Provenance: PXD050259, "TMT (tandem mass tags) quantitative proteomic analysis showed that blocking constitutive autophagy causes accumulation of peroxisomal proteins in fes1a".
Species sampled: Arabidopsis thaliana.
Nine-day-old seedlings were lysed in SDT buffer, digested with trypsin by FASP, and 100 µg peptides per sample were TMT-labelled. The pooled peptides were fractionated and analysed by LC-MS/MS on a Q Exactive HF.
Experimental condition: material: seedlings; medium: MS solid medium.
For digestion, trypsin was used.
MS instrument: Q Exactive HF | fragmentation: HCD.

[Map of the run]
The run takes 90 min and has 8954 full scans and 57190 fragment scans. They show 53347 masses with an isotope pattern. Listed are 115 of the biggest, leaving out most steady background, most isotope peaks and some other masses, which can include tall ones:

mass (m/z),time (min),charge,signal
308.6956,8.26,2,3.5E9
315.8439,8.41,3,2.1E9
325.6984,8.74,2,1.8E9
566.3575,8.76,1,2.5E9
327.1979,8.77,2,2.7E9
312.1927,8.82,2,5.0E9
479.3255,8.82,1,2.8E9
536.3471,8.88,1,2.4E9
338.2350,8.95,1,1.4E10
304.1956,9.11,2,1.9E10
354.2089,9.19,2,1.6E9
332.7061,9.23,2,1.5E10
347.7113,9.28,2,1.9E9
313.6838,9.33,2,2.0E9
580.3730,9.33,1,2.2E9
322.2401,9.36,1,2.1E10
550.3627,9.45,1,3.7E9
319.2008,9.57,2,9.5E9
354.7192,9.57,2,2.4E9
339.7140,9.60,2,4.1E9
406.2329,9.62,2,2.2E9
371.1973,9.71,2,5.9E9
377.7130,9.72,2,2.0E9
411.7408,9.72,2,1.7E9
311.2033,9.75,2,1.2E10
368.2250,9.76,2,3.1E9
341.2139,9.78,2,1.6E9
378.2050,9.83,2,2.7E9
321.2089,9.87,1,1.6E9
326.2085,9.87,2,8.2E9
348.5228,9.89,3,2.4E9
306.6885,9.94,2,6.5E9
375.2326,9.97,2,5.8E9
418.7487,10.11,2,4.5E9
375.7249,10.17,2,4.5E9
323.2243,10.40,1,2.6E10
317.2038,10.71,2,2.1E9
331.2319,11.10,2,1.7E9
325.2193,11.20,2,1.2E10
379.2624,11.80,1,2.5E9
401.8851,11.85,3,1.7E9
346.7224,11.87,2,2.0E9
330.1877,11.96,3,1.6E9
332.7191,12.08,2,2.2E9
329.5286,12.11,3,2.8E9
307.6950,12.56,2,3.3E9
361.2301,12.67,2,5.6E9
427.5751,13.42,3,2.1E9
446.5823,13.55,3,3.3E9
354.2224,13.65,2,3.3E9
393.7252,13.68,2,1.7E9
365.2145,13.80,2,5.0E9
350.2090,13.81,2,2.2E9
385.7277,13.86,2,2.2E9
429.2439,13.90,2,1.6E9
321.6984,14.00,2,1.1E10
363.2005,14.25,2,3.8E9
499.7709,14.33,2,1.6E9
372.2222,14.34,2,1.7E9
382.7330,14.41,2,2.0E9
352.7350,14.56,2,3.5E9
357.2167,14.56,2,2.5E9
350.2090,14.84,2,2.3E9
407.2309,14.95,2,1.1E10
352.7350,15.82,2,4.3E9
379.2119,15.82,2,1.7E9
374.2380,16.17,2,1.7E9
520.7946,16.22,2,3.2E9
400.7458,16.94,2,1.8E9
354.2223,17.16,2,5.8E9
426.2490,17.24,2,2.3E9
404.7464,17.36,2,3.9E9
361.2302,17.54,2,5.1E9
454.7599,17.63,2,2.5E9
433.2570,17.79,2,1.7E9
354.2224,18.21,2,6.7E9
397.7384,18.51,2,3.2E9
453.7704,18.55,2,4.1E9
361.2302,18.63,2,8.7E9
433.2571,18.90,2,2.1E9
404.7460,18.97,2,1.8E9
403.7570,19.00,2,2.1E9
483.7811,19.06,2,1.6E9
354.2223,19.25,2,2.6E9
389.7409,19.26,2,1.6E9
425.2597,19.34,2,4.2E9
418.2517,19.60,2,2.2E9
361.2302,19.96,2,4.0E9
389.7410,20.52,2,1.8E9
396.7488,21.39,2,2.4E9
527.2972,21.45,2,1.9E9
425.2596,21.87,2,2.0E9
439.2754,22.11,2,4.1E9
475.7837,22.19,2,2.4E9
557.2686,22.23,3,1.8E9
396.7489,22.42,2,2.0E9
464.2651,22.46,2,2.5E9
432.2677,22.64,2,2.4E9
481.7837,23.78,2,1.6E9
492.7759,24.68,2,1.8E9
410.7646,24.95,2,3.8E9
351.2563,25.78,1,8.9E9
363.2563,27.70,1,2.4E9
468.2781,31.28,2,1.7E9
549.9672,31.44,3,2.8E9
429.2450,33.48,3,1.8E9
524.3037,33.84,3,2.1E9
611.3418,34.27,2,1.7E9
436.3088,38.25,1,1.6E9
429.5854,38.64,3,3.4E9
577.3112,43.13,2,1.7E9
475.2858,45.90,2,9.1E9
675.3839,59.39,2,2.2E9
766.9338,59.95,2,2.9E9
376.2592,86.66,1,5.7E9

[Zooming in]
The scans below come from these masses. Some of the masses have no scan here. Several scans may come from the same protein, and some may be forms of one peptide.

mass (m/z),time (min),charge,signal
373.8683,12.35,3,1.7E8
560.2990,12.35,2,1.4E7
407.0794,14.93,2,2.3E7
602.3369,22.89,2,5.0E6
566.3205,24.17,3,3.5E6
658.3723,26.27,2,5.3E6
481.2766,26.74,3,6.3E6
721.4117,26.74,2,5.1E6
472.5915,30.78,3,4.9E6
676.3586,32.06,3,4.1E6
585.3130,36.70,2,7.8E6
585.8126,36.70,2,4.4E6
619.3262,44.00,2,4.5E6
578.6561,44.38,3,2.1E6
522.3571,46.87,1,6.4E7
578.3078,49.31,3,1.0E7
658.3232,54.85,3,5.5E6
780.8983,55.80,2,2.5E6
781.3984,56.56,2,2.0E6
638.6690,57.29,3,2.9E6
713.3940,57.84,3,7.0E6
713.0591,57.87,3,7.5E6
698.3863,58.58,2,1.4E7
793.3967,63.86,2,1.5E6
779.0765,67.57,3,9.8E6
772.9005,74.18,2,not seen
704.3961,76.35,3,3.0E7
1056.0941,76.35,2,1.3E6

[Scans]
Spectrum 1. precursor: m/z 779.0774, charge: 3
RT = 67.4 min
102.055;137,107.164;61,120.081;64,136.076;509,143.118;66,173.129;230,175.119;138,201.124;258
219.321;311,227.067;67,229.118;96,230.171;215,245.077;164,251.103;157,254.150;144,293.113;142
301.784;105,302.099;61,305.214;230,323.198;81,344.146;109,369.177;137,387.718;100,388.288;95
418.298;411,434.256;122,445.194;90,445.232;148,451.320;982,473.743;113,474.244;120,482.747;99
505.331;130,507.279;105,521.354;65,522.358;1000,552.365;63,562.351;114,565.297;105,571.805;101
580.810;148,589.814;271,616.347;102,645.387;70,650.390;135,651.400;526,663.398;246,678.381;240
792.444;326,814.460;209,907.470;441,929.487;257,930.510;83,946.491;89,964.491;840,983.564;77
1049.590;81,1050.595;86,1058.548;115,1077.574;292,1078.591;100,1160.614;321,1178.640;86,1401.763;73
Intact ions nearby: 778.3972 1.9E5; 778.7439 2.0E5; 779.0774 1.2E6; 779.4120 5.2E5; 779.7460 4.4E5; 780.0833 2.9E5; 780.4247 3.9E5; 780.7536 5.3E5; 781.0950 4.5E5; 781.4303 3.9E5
Call: [+304.2071]-LSGTEDGLTVEDYEAK[+304.2071] (confident, 99%)
Fragment assignments: 451.320 [y1], 522.358 [y2], 651.400 [y3], 814.460 [y4], 929.487 [y5], 418.298 [b1], 505.331 [b2], 562.351 [b3], 663.398 [b4], 792.444 [b5], 907.470 [b6], 964.491 [b7], 1077.574 [b8], 645.387 [b4-H2O], 1160.614 [b9-H2O], 173.129 [int(TV-CO)], 201.124 [int(TV)], 227.067 [int(ED-H2O)], 229.118 [int(VE)], 245.077 [int(ED)], 293.113 [int(YE)], 302.099 [int(EDG)], 344.146 [int(VED)], 445.194 [int(TVED)], 102.055 [imm(E)], 136.076 [imm(Y)], 305.214 [intact tag]

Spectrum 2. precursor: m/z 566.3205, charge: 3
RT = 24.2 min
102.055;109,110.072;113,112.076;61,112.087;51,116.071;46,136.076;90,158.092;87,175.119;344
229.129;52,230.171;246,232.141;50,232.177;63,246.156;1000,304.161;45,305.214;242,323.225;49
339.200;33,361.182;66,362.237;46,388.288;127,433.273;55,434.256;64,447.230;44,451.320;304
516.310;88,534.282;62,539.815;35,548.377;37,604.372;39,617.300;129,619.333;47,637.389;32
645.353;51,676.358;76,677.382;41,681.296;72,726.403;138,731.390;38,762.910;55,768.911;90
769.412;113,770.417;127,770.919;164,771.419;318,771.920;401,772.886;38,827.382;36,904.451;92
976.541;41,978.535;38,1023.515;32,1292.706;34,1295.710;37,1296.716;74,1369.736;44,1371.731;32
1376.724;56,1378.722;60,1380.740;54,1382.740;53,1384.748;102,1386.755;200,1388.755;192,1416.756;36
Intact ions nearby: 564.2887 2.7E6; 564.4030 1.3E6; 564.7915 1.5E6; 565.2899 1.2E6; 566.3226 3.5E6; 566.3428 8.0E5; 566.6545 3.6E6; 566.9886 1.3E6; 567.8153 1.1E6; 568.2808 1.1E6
Call: [+304.2071]-GAGEGVK[+304.2071]EDAR (confident, 99%)
Fragment assignments: 175.119 [y1], 246.156 [y2], 361.182 [y3], 539.815 [y7^2+], 362.237 [b1], 433.273 [b2], 619.333 [b4], 676.358 [b5], 604.372 [b7^2+], 726.403 [b9^2+], 158.092 [y1-NH3], 229.129 [y2-NH3], 677.382 [int(K[+304.2071]ED)], 102.055 [imm(E)], 112.087 [imm(R-NH3)], 305.214 [intact tag]

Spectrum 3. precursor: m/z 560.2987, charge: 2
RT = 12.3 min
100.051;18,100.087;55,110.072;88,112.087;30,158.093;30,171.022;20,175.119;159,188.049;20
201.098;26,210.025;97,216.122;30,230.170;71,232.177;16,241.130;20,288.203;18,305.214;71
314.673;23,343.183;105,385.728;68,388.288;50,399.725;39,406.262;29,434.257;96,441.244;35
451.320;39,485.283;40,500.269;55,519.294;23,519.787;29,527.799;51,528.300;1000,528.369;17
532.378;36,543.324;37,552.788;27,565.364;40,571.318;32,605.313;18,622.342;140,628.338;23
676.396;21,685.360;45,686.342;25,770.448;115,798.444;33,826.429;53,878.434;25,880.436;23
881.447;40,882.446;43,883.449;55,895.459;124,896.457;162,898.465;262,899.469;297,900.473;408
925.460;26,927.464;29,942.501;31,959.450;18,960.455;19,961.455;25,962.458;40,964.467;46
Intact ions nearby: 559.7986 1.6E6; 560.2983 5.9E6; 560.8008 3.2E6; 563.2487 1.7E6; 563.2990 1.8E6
Call: [+304.2071]-EHGGIM[+15.9949]R (confident, 98%)
Fragment assignments: 175.119 [y1], 686.342 [y6], 434.257 [b1], 571.318 [b2], 628.338 [b3], 685.360 [b4], 343.183 [b4^2+], 798.444 [b5], 399.725 [b5^2+], 158.093 [y1-NH3], 485.283 [y5-CH4SO], 622.342 [y6-CH4SO], 927.464 [b6-H2O], 406.262 [a1], 543.324 [a2], 770.448 [a5], 528.300 [precursor-CH4SO^2+], 110.072 [imm(H)], 112.087 [imm(R-NH3)], 305.214 [intact tag]

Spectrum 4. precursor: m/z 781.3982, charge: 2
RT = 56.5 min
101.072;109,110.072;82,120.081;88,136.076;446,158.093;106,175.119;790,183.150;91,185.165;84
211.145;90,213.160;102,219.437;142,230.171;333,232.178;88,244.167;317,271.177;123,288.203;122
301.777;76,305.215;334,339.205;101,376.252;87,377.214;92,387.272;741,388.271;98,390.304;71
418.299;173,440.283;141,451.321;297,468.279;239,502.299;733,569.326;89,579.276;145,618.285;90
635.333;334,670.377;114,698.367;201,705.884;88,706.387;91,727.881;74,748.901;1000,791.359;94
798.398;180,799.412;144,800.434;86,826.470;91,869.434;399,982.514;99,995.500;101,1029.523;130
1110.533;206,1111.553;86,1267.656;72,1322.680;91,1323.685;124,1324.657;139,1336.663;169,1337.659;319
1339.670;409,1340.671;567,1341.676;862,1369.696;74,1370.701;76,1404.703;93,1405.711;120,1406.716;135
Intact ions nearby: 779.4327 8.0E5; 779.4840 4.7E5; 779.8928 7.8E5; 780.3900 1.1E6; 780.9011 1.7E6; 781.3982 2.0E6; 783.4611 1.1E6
Call: [+304.2071]-YTEM[+15.9949]VDDVIR via the M+1 peak (confident, 99%)
Fragment assignments: 175.119 [y1], 288.203 [y2], 387.272 [y3], 502.299 [y4], 468.279 [b1], 569.326 [b2], 698.367 [b3], 158.093 [y1-NH3], 271.177 [y2-NH3], 1029.523 [y9-CH4SO], 995.500 [b6-CH4SO], 1110.533 [b7-CH4SO], 1322.680 [b9-CH4SO], 440.283 [a1], 670.377 [a3], 748.901 [precursor-CH4SO^2+], 136.076 [imm(Y)], 305.215 [intact tag], 1323.685 [b9-CH4SO isotope]

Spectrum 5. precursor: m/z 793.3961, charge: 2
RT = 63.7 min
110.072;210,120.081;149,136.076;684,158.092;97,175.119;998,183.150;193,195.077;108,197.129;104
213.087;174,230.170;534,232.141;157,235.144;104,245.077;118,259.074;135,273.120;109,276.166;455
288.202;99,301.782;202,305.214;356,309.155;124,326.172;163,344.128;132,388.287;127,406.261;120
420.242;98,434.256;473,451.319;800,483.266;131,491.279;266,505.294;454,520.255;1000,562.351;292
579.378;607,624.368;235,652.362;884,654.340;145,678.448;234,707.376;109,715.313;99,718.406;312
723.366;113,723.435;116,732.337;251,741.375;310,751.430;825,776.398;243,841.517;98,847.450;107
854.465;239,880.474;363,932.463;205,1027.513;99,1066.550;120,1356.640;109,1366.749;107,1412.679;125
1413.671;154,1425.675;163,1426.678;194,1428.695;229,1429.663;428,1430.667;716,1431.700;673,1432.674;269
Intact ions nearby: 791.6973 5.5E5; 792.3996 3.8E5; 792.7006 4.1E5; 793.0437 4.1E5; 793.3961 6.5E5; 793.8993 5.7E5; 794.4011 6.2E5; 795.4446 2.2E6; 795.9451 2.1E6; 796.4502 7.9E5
Call: [+304.2071]-GYESIPDMVDR (confident, 98%)
Fragment assignments: 175.119 [y1], 520.255 [y4], 732.337 [y6], 932.463 [y8], 654.340 [b3], 741.375 [b4], 854.465 [b5], 1066.550 [b7], 158.092 [y1-NH3], 273.120 [y2-NH3], 715.313 [y6-NH3], 723.366 [b4-H2O], 326.172 [int(IPD)], 344.128 [int(PDM)], 136.076 [imm(Y)], 305.214 [intact tag]

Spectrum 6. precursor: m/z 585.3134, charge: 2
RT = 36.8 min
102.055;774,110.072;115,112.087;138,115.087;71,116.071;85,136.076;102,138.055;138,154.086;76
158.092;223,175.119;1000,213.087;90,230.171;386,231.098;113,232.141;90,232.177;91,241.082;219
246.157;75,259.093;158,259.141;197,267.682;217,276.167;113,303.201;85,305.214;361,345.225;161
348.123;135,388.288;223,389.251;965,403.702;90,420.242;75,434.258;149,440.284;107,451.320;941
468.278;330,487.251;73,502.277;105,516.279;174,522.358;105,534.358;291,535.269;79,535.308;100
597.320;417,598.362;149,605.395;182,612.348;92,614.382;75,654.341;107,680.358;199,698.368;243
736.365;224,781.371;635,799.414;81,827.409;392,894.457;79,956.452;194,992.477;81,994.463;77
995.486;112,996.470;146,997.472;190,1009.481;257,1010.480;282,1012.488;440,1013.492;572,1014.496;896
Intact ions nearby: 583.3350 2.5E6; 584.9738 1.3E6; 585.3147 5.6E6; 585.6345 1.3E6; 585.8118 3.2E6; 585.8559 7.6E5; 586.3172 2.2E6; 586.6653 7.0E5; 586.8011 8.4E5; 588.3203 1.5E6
Call: [+304.2071]-ETMDITR (confident, 98%)
Fragment assignments: 175.119 [y1], 276.167 [y2], 389.251 [y3], 736.365 [y6], 434.258 [b1], 535.308 [b2], 781.371 [b4], 894.457 [b5], 158.092 [y1-NH3], 259.141 [y2-NH3], 487.251 [y4-NH3], 348.123 [int(TMD)], 102.055 [imm(E)], 112.087 [imm(R-NH3)], 305.214 [intact tag]

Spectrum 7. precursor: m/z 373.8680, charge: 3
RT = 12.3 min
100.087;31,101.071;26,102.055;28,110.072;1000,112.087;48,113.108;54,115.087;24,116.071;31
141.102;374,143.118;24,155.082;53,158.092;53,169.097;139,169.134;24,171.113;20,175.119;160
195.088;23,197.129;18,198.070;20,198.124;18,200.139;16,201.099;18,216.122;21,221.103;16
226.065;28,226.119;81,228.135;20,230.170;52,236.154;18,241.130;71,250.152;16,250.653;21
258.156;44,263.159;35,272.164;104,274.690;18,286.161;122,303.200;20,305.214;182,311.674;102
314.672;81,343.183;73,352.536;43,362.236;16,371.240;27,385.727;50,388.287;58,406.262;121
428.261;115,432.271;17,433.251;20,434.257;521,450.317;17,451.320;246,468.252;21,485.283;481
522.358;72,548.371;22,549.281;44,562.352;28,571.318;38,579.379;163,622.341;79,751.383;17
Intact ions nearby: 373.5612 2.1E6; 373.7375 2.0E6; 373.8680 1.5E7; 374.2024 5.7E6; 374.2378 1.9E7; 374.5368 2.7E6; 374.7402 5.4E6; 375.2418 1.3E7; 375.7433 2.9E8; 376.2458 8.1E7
Same neutral mass as scan 3, at another charge and at about the same time. Shared peaks include that scan's b1, b2, b4^2+ and y1.
Call: [+304.2071]-EHGGIM[+15.9949]R (probable, 95%)
Fragment assignments: 175.119 [y1], 549.281 [y5], 434.257 [b1], 571.318 [b2], 286.161 [b2^2+], 314.672 [b3^2+], 343.183 [b4^2+], 158.092 [y1-NH3], 258.156 [y2-CH4SO], 371.240 [y3-CH4SO], 428.261 [y4-CH4SO], 485.283 [y5-CH4SO], 622.341 [y6-CH4SO], 406.262 [a1], 352.536 [precursor-CH4SO^3+], 228.135 [int(GGI)], 102.055 [imm(E)], 110.072 [imm(H)], 112.087 [imm(R-NH3)], 305.214 [intact tag]

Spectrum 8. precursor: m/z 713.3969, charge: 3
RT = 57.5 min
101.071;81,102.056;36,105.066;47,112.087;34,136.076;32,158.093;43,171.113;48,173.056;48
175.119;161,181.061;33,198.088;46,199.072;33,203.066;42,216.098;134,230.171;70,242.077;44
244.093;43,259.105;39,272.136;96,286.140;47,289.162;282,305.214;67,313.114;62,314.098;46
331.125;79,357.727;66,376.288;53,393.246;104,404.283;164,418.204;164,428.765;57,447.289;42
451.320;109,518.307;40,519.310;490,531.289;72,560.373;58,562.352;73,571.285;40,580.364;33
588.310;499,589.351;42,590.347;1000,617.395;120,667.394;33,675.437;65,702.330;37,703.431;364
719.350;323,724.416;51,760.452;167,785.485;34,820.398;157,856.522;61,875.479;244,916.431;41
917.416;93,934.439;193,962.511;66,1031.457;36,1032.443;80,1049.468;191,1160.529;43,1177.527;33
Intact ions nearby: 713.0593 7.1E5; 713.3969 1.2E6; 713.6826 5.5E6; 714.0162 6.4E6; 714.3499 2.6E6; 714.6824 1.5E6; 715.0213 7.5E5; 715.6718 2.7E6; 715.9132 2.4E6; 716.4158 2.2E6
Call: [+304.2071]-AAIGPAAVAEEEGSEK[+304.2071] via the M+1 peak (probable, 90%)
Fragment assignments: 451.320 [y1], 580.364 [y2], 667.394 [y3], 724.416 [y4], 447.289 [b2], 560.373 [b3], 617.395 [b4], 785.485 [b6], 856.522 [b7], 562.352 [y2-H2O], 102.056 [imm(E)], 305.214 [intact tag]

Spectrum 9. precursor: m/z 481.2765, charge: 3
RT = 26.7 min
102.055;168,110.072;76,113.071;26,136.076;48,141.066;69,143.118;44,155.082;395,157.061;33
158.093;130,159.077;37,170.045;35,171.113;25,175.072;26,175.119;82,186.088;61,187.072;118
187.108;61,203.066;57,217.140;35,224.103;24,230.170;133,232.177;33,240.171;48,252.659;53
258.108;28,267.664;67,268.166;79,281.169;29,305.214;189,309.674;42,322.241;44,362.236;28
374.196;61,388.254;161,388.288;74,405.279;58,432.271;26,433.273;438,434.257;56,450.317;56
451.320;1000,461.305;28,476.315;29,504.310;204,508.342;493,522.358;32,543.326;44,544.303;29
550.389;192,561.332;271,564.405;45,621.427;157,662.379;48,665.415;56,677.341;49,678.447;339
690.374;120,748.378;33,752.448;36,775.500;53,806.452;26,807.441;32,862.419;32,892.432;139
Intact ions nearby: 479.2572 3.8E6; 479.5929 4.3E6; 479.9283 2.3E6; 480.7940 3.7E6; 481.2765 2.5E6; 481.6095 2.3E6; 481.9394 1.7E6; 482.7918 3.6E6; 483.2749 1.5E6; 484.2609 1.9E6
Call: [+304.2071]-QAGESDVK[+304.2071] (confident, 99%)
Fragment assignments: 451.320 [y1], 550.389 [y2], 665.415 [y3], 752.448 [y4], 433.273 [b1], 504.310 [b2], 561.332 [b3], 690.374 [b4], 892.432 [b6], 543.326 [b3-H2O], 544.303 [b3-NH3], 405.279 [a1], 476.315 [a2], 662.379 [a4], 258.108 [int(AGE)], 102.055 [imm(E)], 305.214 [intact tag]

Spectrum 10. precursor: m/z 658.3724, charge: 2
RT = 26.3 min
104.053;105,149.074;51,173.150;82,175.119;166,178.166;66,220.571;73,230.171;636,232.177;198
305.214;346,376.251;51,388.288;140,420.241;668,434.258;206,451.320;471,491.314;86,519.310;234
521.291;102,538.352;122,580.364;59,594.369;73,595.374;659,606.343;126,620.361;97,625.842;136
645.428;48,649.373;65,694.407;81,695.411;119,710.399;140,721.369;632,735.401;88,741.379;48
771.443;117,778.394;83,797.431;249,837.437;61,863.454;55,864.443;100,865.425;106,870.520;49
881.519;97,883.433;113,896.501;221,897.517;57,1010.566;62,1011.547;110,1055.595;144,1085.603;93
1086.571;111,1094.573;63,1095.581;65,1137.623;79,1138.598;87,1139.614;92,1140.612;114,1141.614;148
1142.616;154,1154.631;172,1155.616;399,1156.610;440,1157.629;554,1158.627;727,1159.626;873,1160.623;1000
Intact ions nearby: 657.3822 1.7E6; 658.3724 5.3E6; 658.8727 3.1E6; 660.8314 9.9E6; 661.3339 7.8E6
Call: [+304.2071]-DVSDGSK[+304.2071] (confident, 99%)
Fragment assignments: 451.320 [y1], 538.352 [y2], 595.374 [y3], 710.399 [y4], 797.431 [y5], 896.501 [y6], 420.241 [b1], 519.310 [b2], 606.343 [b3], 721.369 [b4], 778.394 [b5], 865.425 [b6], 491.314 [a2], 305.214 [intact tag]

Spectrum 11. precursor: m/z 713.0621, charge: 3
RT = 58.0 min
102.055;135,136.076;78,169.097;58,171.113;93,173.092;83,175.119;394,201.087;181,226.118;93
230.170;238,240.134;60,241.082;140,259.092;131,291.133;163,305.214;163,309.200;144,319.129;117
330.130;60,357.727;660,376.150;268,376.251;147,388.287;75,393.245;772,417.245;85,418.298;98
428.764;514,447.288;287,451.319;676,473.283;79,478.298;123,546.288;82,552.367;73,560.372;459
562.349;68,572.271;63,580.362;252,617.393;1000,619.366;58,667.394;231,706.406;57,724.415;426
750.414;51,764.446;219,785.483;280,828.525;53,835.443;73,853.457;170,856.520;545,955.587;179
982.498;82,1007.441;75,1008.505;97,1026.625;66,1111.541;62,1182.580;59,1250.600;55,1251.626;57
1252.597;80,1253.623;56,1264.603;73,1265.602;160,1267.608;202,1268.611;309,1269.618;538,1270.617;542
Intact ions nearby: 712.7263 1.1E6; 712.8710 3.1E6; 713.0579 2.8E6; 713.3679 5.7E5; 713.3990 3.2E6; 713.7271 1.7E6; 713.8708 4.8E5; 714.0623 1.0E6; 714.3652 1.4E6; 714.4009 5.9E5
Call: [+304.2071]-AAIGPAAVAEEEGSEK[+304.2071] (confident, 99%)
Fragment assignments: 451.319 [y1], 580.362 [y2], 667.394 [y3], 724.415 [y4], 853.457 [y5], 982.498 [y6], 1111.541 [y7], 1182.580 [y8], 376.251 [b1], 447.288 [b2], 560.372 [b3], 617.393 [b4], 785.483 [b6], 856.520 [b7], 955.587 [b8], 1026.625 [b9], 562.349 [y2-H2O], 706.406 [y4-H2O], 835.443 [y5-H2O], 828.525 [a7], 169.097 [int(PA)], 171.113 [int(IG)], 173.092 [int(AE-CO)], 201.087 [int(AE)], 226.118 [int(GPA)], 240.134 [int(PAA)], 241.082 [int(EE-H2O)], 259.092 [int(EE)], 330.130 [int(AEE)], 102.055 [imm(E)], 305.214 [intact tag]

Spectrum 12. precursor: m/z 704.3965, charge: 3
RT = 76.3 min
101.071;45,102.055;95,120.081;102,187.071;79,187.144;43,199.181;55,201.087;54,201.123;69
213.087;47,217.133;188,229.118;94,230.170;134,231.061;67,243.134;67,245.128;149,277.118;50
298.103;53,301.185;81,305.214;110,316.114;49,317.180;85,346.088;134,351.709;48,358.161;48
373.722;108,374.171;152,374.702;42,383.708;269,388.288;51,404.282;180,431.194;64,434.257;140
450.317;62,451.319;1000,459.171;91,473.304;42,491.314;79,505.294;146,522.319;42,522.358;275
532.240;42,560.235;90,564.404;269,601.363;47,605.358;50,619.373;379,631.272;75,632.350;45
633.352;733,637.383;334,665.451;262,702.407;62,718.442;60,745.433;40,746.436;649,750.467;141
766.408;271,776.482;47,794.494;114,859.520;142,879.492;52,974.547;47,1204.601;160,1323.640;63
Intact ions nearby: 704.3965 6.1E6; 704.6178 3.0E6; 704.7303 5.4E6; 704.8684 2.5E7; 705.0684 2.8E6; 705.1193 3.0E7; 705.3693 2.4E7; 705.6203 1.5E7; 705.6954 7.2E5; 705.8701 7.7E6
Call: [+304.2071]-EAQLIDDDLETLK[+304.2071] (confident, 99%)
Fragment assignments: 451.319 [y1], 564.404 [y2], 665.451 [y3], 794.494 [y4], 434.257 [b1], 505.294 [b2], 633.352 [b3], 746.436 [b4], 859.520 [b5], 974.547 [b6], 1204.601 [b8], 776.482 [y4-H2O], 605.358 [a3], 718.442 [a4], 201.123 [int(ID-CO)], 229.118 [int(ID)], 231.061 [int(DD)], 243.134 [int(LE)], 346.088 [int(DDD)], 358.161 [int(DLE)], 459.171 [int(IDDD)], 101.071 [imm(Q)], 102.055 [imm(E)], 305.214 [intact tag]
Probably mixed in: [+304.2071]-VSQM[+15.9949]IEDAEPFEGEALLDAK[+304.2071] [z=4] - 491.314 [b2], 522.358 [y2], 619.373 [b3], 637.383 [y3], 750.467 [y4], 766.408 [b4], 879.492 [b5], 1323.640 [b9]

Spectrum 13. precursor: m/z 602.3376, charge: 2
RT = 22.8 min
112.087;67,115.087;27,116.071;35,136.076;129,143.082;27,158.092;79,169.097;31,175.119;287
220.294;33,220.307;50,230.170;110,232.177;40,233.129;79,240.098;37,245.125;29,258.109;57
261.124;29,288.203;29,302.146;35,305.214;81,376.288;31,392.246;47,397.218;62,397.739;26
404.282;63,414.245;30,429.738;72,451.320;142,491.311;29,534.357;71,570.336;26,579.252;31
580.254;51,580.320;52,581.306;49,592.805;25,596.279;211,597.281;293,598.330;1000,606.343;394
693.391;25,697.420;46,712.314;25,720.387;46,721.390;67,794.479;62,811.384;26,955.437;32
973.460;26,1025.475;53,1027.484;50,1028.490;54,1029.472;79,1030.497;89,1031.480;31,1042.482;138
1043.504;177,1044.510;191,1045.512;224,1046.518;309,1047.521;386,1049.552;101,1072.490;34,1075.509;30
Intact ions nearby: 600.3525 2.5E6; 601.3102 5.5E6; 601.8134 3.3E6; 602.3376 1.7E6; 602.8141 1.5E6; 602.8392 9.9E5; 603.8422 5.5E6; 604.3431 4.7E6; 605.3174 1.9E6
Call: [+304.2071]-VSDPSPAAR (confident, 98%)
Fragment assignments: 175.119 [y1], 414.245 [y4], 598.330 [y6], 404.282 [b1], 491.311 [b2], 606.343 [b3], 158.092 [y1-NH3], 397.218 [y4-NH3], 580.320 [y6-H2O], 581.306 [y6-NH3], 376.288 [a1], 112.087 [imm(R-NH3)], 305.214 [intact tag]

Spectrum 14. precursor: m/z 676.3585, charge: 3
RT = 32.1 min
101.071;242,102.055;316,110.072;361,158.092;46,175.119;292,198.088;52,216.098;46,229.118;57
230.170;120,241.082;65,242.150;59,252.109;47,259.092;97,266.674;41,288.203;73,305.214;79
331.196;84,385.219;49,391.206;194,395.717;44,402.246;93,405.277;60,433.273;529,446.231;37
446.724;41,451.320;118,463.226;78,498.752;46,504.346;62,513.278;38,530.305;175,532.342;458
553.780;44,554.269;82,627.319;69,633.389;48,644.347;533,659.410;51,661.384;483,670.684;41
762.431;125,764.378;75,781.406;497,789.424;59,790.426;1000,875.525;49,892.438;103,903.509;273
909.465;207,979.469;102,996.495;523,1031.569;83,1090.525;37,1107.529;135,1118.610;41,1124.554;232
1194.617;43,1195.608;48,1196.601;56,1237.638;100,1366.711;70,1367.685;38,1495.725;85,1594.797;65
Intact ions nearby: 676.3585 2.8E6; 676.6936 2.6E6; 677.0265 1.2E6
Call: [+304.2071]-QVEELQSQHNQNLR (confident, 99%)
Fragment assignments: 175.119 [y1], 288.203 [y2], 402.246 [y3], 530.305 [y4], 644.347 [y5], 781.406 [y6], 391.206 [y6^2+], 909.465 [y7], 996.495 [y8], 498.752 [y8^2+], 1124.554 [y9], 1237.638 [y10], 1495.725 [y12], 1594.797 [y13], 433.273 [b1], 532.342 [b2], 661.384 [b3], 790.426 [b4], 903.509 [b5], 1031.569 [b6], 1118.610 [b7], 158.092 [y1-NH3], 385.219 [y3-NH3], 513.278 [y4-NH3], 627.319 [y5-NH3], 764.378 [y6-NH3], 892.438 [y7-NH3], 446.724 [y7-NH3^2+], 979.469 [y8-NH3], 1107.529 [y9-NH3], 553.780 [y9-H2O^2+], 554.269 [y9-NH3^2+], 405.277 [a1], 504.346 [a2], 633.389 [a3], 762.431 [a4], 670.684 [precursor-NH3^3+], 198.088 [int(QS-H2O)], 216.098 [int(QS)], 229.118 [int(VE)], 241.082 [int(EE-H2O)], 242.150 [int(LQ)], 252.109 [int(HN)], 259.092 [int(EE)], 101.071 [imm(Q)], 102.055 [imm(E)], 110.072 [imm(H)], 305.214 [intact tag]

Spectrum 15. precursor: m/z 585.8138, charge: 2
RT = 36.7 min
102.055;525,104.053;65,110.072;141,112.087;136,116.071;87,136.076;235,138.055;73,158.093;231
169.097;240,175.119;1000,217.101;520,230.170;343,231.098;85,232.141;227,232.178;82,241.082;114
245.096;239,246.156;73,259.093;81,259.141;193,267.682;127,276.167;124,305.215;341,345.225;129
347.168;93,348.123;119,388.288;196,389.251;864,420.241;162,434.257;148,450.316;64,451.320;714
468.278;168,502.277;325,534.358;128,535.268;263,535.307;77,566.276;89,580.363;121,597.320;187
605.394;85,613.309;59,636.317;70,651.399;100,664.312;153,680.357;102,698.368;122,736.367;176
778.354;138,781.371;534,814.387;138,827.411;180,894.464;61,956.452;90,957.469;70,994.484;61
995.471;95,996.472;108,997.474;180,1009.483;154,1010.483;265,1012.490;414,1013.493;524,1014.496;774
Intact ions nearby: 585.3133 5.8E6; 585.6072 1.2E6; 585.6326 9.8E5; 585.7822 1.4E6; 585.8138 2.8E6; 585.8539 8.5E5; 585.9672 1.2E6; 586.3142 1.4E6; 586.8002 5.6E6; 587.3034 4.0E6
Call: [+304.2071]-ETMDITR via the M+1 peak (probable, 95%)
Fragment assignments: 175.119 [y1], 276.167 [y2], 389.251 [y3], 736.367 [y6], 434.257 [b1], 535.307 [b2], 781.371 [b4], 894.464 [b5], 158.093 [y1-NH3], 259.141 [y2-NH3], 348.123 [int(TMD)], 102.055 [imm(E)], 104.053 [imm(M)], 112.087 [imm(R-NH3)], 305.215 [intact tag]

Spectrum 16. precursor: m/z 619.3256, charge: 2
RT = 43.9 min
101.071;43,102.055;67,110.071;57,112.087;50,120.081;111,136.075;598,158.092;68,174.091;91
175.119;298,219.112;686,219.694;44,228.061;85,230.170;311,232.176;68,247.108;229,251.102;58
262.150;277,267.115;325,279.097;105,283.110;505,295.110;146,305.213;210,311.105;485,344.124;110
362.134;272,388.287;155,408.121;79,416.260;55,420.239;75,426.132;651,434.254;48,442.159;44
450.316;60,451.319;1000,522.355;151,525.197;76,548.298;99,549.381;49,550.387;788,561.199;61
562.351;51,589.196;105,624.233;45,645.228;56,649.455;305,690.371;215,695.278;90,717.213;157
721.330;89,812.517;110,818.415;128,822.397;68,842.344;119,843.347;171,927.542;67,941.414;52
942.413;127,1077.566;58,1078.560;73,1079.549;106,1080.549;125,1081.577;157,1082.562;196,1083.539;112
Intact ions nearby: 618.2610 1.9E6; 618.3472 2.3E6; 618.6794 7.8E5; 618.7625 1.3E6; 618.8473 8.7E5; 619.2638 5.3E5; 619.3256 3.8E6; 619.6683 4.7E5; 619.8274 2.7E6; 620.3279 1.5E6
Call: M[+15.9949]YDYVVK[+304.2071] (confident, 99%)
Fragment assignments: 451.319 [y1], 550.387 [y2], 649.455 [y3], 812.517 [y4], 927.542 [y5], 311.105 [b2], 426.132 [b3], 589.196 [b4], 247.108 [b2-CH4SO], 362.134 [b3-CH4SO], 408.121 [b3-H2O], 525.197 [b4-CH4SO], 283.110 [a2], 561.199 [a4], 251.102 [int(YD-CO)], 279.097 [int(YD)], 442.159 [int(YDY)], 136.075 [imm(Y)], 305.213 [intact tag]

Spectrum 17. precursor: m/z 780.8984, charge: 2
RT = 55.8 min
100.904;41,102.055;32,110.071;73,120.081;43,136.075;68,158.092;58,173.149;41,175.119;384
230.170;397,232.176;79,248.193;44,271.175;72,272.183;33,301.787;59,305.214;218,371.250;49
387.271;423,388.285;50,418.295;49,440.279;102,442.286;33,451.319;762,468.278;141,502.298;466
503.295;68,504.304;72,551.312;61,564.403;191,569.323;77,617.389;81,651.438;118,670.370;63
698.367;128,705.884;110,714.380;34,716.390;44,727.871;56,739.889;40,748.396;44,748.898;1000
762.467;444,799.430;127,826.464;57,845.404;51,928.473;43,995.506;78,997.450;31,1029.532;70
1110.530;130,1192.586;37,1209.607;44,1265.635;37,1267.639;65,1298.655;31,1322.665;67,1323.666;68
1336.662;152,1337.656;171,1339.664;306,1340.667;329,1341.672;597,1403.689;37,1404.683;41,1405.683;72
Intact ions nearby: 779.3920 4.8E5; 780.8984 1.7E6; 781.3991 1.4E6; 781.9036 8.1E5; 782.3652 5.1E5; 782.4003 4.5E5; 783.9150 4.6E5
Call: [+304.2071]-YTEM[+15.9949]VDDVIR (confident, 99%)
Fragment assignments: 175.119 [y1], 387.271 [y3], 502.298 [y4], 716.390 [y6], 468.278 [b1], 569.323 [b2], 698.367 [b3], 845.404 [b4], 158.092 [y1-NH3], 271.175 [y2-NH3], 799.430 [y7-CH4SO], 928.473 [y8-CH4SO], 551.312 [b2-H2O], 995.506 [b6-CH4SO], 1110.530 [b7-CH4SO], 440.279 [a1], 670.370 [a3], 748.898 [precursor-CH4SO^2+], 102.055 [imm(E)], 136.075 [imm(Y)], 305.214 [intact tag]

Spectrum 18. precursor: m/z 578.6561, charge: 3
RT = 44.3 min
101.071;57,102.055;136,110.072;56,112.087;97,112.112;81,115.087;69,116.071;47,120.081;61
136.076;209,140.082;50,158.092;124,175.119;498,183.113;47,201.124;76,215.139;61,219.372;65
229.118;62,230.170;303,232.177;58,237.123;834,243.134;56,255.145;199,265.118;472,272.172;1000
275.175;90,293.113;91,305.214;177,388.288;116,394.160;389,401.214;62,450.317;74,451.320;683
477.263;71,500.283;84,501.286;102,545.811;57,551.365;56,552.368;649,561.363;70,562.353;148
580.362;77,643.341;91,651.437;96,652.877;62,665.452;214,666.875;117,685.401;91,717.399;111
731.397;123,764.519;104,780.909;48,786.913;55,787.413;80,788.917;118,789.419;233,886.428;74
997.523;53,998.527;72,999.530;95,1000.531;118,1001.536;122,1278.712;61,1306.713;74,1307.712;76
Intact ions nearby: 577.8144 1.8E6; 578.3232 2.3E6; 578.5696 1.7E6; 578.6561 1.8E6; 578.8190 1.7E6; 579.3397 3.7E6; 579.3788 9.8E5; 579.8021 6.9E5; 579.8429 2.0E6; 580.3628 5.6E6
Call: [+304.2071]-TTALRNELEEPR via the M+1 peak (likely, 80%)
Fragment assignments: 175.119 [y1], 272.172 [y2], 401.214 [y3], 643.341 [y5], 886.428 [y7], 545.811 [b7^2+], 666.875 [b9^2+], 731.397 [b10^2+], 158.092 [y1-NH3], 255.145 [y2-NH3], 102.055 [imm(E)], 112.087 [imm(R-NH3)], 305.214 [intact tag]

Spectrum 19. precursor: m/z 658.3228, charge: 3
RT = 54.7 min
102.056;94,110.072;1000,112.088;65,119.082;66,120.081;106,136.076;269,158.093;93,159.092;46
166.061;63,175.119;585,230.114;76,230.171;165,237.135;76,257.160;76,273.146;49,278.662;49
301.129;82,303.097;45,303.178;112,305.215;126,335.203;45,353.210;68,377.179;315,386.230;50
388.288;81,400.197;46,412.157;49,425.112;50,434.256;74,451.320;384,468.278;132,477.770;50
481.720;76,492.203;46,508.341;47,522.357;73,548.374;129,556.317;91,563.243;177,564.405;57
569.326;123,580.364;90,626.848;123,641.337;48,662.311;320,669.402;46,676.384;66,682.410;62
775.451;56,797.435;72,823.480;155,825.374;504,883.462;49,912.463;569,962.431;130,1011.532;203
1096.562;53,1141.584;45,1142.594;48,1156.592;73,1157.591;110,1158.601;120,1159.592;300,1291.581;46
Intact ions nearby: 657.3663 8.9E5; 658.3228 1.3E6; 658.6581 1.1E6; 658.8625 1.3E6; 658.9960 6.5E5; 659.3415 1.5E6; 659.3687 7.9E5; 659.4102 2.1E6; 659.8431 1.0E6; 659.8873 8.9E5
Call: [+304.2071]-YTIDDVHYVADSDR (confident, 99%)
Fragment assignments: 175.119 [y1], 377.179 [y3], 492.203 [y4], 563.243 [y5], 662.311 [y6], 825.374 [y7], 962.431 [y8], 481.720 [y8^2+], 468.278 [b1], 569.326 [b2], 682.410 [b3], 797.435 [b4], 912.463 [b5], 1011.532 [b6], 158.093 [y1-NH3], 237.135 [int(VH)], 301.129 [int(HY)], 400.197 [int(VHY)], 110.072 [imm(H)], 112.088 [imm(R-NH3)], 136.076 [imm(Y)], 305.215 [intact tag]

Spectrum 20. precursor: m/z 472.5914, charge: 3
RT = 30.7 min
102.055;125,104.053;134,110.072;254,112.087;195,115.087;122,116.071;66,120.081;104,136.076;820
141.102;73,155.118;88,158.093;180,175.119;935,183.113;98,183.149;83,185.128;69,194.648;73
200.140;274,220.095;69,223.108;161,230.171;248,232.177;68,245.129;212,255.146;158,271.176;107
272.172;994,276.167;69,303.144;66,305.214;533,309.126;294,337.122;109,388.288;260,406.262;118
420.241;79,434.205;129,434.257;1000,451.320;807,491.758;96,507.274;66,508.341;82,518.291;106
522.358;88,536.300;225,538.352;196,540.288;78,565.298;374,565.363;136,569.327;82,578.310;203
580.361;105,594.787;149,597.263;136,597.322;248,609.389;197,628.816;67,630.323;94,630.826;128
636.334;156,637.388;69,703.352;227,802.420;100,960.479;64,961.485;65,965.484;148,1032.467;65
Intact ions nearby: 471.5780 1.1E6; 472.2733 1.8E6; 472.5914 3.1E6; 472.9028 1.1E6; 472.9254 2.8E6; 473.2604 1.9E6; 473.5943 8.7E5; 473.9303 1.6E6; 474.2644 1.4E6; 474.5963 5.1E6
Call: [+304.2071]-EYVYREPR (likely, 70%)
Fragment assignments: 175.119 [y1], 272.172 [y2], 491.758 [y7^2+], 434.257 [b1], 597.322 [b2], 158.093 [y1-NH3], 255.146 [y2-NH3], 540.288 [y4-NH3], 703.352 [y5-NH3], 802.420 [y6-NH3], 965.484 [y7-NH3], 406.262 [a1], 569.327 [a2], 102.055 [imm(E)], 112.087 [imm(R-NH3)], 136.076 [imm(Y)], 305.214 [intact tag]

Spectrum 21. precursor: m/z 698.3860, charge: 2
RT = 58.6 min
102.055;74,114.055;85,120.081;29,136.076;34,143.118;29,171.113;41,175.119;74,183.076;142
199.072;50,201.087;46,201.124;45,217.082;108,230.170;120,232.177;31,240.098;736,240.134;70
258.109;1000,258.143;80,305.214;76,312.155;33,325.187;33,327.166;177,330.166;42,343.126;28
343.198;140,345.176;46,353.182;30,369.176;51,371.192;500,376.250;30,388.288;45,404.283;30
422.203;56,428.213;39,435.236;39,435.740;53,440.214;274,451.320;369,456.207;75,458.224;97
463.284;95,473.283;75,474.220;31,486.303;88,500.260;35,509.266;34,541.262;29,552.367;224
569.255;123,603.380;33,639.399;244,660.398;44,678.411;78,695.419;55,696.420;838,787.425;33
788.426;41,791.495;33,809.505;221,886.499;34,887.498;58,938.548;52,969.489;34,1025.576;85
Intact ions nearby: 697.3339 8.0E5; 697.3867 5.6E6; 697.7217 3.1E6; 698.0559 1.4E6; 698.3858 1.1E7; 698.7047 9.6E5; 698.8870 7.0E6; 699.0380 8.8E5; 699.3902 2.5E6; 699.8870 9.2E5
Call: [+42.0106]-ASGLSEIGSTK[+304.2071] (confident, 99%)
Fragment assignments: 451.320 [y1], 552.367 [y2], 639.399 [y3], 696.420 [y4], 809.505 [y5], 938.548 [y6], 1025.576 [y7], 114.055 [b1], 201.087 [b2], 258.109 [b3], 371.192 [b4], 458.224 [b5], 678.411 [y4-H2O], 791.495 [y5-H2O], 183.076 [b2-H2O], 240.098 [b3-H2O], 353.182 [b4-H2O], 440.214 [b5-H2O], 569.255 [b6-H2O], 343.198 [a4], 143.118 [int(GL-CO)], 171.113 [int(GL)], 199.072 [int(SE-H2O)], 201.124 [int(LS)], 217.082 [int(SE)], 240.134 [int(SGL-H2O)], 258.143 [int(SGL)], 312.155 [int(LSE-H2O)], 330.166 [int(LSE)], 345.176 [int(SGLS)], 102.055 [imm(E)], 305.214 [intact tag]

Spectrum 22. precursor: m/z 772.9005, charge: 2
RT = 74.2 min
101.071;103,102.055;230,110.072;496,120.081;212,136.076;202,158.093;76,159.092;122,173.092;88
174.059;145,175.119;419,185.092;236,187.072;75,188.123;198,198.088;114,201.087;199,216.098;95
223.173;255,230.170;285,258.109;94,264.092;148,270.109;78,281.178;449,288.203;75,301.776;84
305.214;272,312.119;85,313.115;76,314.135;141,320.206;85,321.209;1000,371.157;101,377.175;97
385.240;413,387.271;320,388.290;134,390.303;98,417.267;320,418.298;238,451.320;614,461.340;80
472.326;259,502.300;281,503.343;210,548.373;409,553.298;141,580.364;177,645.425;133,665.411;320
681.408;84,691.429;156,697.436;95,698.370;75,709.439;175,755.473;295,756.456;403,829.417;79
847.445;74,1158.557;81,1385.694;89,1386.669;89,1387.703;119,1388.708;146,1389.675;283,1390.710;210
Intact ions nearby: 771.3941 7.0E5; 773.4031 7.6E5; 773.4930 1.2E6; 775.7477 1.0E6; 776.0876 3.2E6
Compared with scan 17, this peptide measures about 16.00 Da lighter. The peaks in common include that scan's b3, y1, y3 and y4. Moved by the same mass: scan 17's b4 to 829.417.
Call: [+304.2071]-YTEMVDDVIR (probable, 90%)
Fragment assignments: 175.119 [y1], 288.203 [y2], 387.271 [y3], 502.300 [y4], 847.445 [y7], 698.370 [b3], 829.417 [b4], 158.093 [y1-NH3], 102.055 [imm(E)], 136.076 [imm(Y)], 305.214 [intact tag]

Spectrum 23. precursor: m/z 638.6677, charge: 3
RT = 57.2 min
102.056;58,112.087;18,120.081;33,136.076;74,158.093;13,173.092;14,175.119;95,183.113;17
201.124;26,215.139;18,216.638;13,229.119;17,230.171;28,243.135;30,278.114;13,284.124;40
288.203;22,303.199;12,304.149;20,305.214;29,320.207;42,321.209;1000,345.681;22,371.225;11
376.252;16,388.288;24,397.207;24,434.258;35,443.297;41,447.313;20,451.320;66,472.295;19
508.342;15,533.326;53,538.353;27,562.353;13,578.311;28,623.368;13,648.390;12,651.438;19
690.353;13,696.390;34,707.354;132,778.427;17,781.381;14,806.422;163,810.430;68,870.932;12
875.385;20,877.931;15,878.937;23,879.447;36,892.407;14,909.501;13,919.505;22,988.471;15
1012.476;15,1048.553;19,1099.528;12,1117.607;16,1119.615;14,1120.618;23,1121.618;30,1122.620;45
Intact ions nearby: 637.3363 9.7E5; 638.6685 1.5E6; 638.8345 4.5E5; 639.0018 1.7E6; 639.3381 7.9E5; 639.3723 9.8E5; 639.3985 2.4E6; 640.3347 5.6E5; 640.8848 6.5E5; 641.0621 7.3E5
Call: [+304.2071]-EVYNVLSDEETRR (confident, 99%)
Fragment assignments: 175.119 [y1], 216.638 [y3^2+], 690.353 [y5], 345.681 [y5^2+], 892.407 [y7], 434.258 [b1], 533.326 [b2], 696.390 [b3], 810.430 [b4], 909.501 [b5], 158.093 [y1-NH3], 875.385 [y7-NH3], 988.471 [y8-NH3], 102.056 [imm(E)], 112.087 [imm(R-NH3)], 136.076 [imm(Y)], 305.214 [intact tag]

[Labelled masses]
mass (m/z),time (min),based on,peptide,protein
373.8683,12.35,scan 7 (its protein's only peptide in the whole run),[+304.2071]-EHGGIM[+15.9949]R,At2g20360 (rests on one peptide)
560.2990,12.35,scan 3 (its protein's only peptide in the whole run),[+304.2071]-EHGGIM[+15.9949]R,At2g20360 (rests on one peptide)
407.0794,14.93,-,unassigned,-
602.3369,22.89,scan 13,[+304.2071]-VSDPSPAAR,BRO1
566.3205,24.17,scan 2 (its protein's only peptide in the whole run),[+304.2071]-GAGEGVK[+304.2071]EDAR,hypothetical protein (A0A7G2FAL5) (rests on one peptide)
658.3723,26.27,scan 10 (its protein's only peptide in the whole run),[+304.2071]-DVSDGSK[+304.2071],hypothetical protein (A0A7G2FAR3) (rests on one peptide)
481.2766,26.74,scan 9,[+304.2071]-QAGESDVK[+304.2071],BRO1
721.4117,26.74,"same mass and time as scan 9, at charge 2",[+304.2071]-QAGESDVK[+304.2071],BRO1
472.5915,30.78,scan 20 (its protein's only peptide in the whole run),[+304.2071]-EYVYREPR (uncertain),"SPK1, if the peptide is right (rests on one peptide)"
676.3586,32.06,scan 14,[+304.2071]-QVEELQSQHNQNLR,Ketose-bisphosphate aldolase class-II family protein (F4IAP5)
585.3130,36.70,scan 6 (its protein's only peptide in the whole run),[+304.2071]-ETMDITR,At5g27820 (Q8LDK5) (rests on one peptide)
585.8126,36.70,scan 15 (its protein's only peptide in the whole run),[+304.2071]-ETMDITR via the M+1 peak,At5g27820 (Q8LDK5) (rests on one peptide)
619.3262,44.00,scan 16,M[+15.9949]YDYVVK[+304.2071],SFGH
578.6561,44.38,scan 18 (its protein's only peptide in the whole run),[+304.2071]-TTALRNELEEPR via the M+1 peak (uncertain),"SPK1, if the peptide is right (rests on one peptide)"
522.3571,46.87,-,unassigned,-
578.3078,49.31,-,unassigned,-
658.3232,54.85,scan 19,[+304.2071]-YTIDDVHYVADSDR,Ketose-bisphosphate aldolase class-II family protein (F4IAP5)
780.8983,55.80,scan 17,[+304.2071]-YTEM[+15.9949]VDDVIR,BRO1
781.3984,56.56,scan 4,[+304.2071]-YTEM[+15.9949]VDDVIR via the M+1 peak,BRO1
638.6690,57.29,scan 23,[+304.2071]-EVYNVLSDEETRR,ndhT
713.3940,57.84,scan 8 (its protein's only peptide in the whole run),[+304.2071]-AAIGPAAVAEEEGSEK[+304.2071] via the M+1 peak,At1g77330 (rests on one peptide)
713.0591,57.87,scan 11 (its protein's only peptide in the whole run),[+304.2071]-AAIGPAAVAEEEGSEK[+304.2071],At1g77330 (rests on one peptide)
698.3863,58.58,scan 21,[+42.0106]-ASGLSEIGSTK[+304.2071],SFGH
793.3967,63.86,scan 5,[+304.2071]-GYESIPDMVDR,ndhT
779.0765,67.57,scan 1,[+304.2071]-LSGTEDGLTVEDYEAK[+304.2071],Ketose-bisphosphate aldolase class-II family protein (F4IAP5)
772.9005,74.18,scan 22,[+304.2071]-YTEMVDDVIR,BRO1
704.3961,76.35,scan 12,[+304.2071]-EAQLIDDDLETLK[+304.2071],BRO1
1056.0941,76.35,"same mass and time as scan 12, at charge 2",[+304.2071]-EAQLIDDDLETLK[+304.2071],BRO1

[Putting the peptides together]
- Scans 1, 14 and 19: 3 peptides of Ketose-bisphosphate aldolase class-II family protein (At1g18270, F4IAP5). These scans cover residues 773-786, 950-963 and 1249-1264 of its 1393 residues.
- Scans 4, 9, 12, 13, 17 and 22: 4 peptides of Vacuolar-sorting protein BRO1 (BRO1, F4HXZ1). These scans cover residues 39-51, 60-68, 381-390 and 513-520 of its 846 residues.
- Scans 5 and 23: 2 peptides of NAD(P)H-quinone oxidoreductase subunit T, chloroplastic (ndhT, Q9SMS0). These scans cover residues 154-166 and 198-208 of its 249 residues.
- Scans 16 and 21: 2 peptides of S-formylglutathione hydrolase (SFGH, Q8LAS8). These scans cover residues 2-12 and 122-128 of its 284 residues.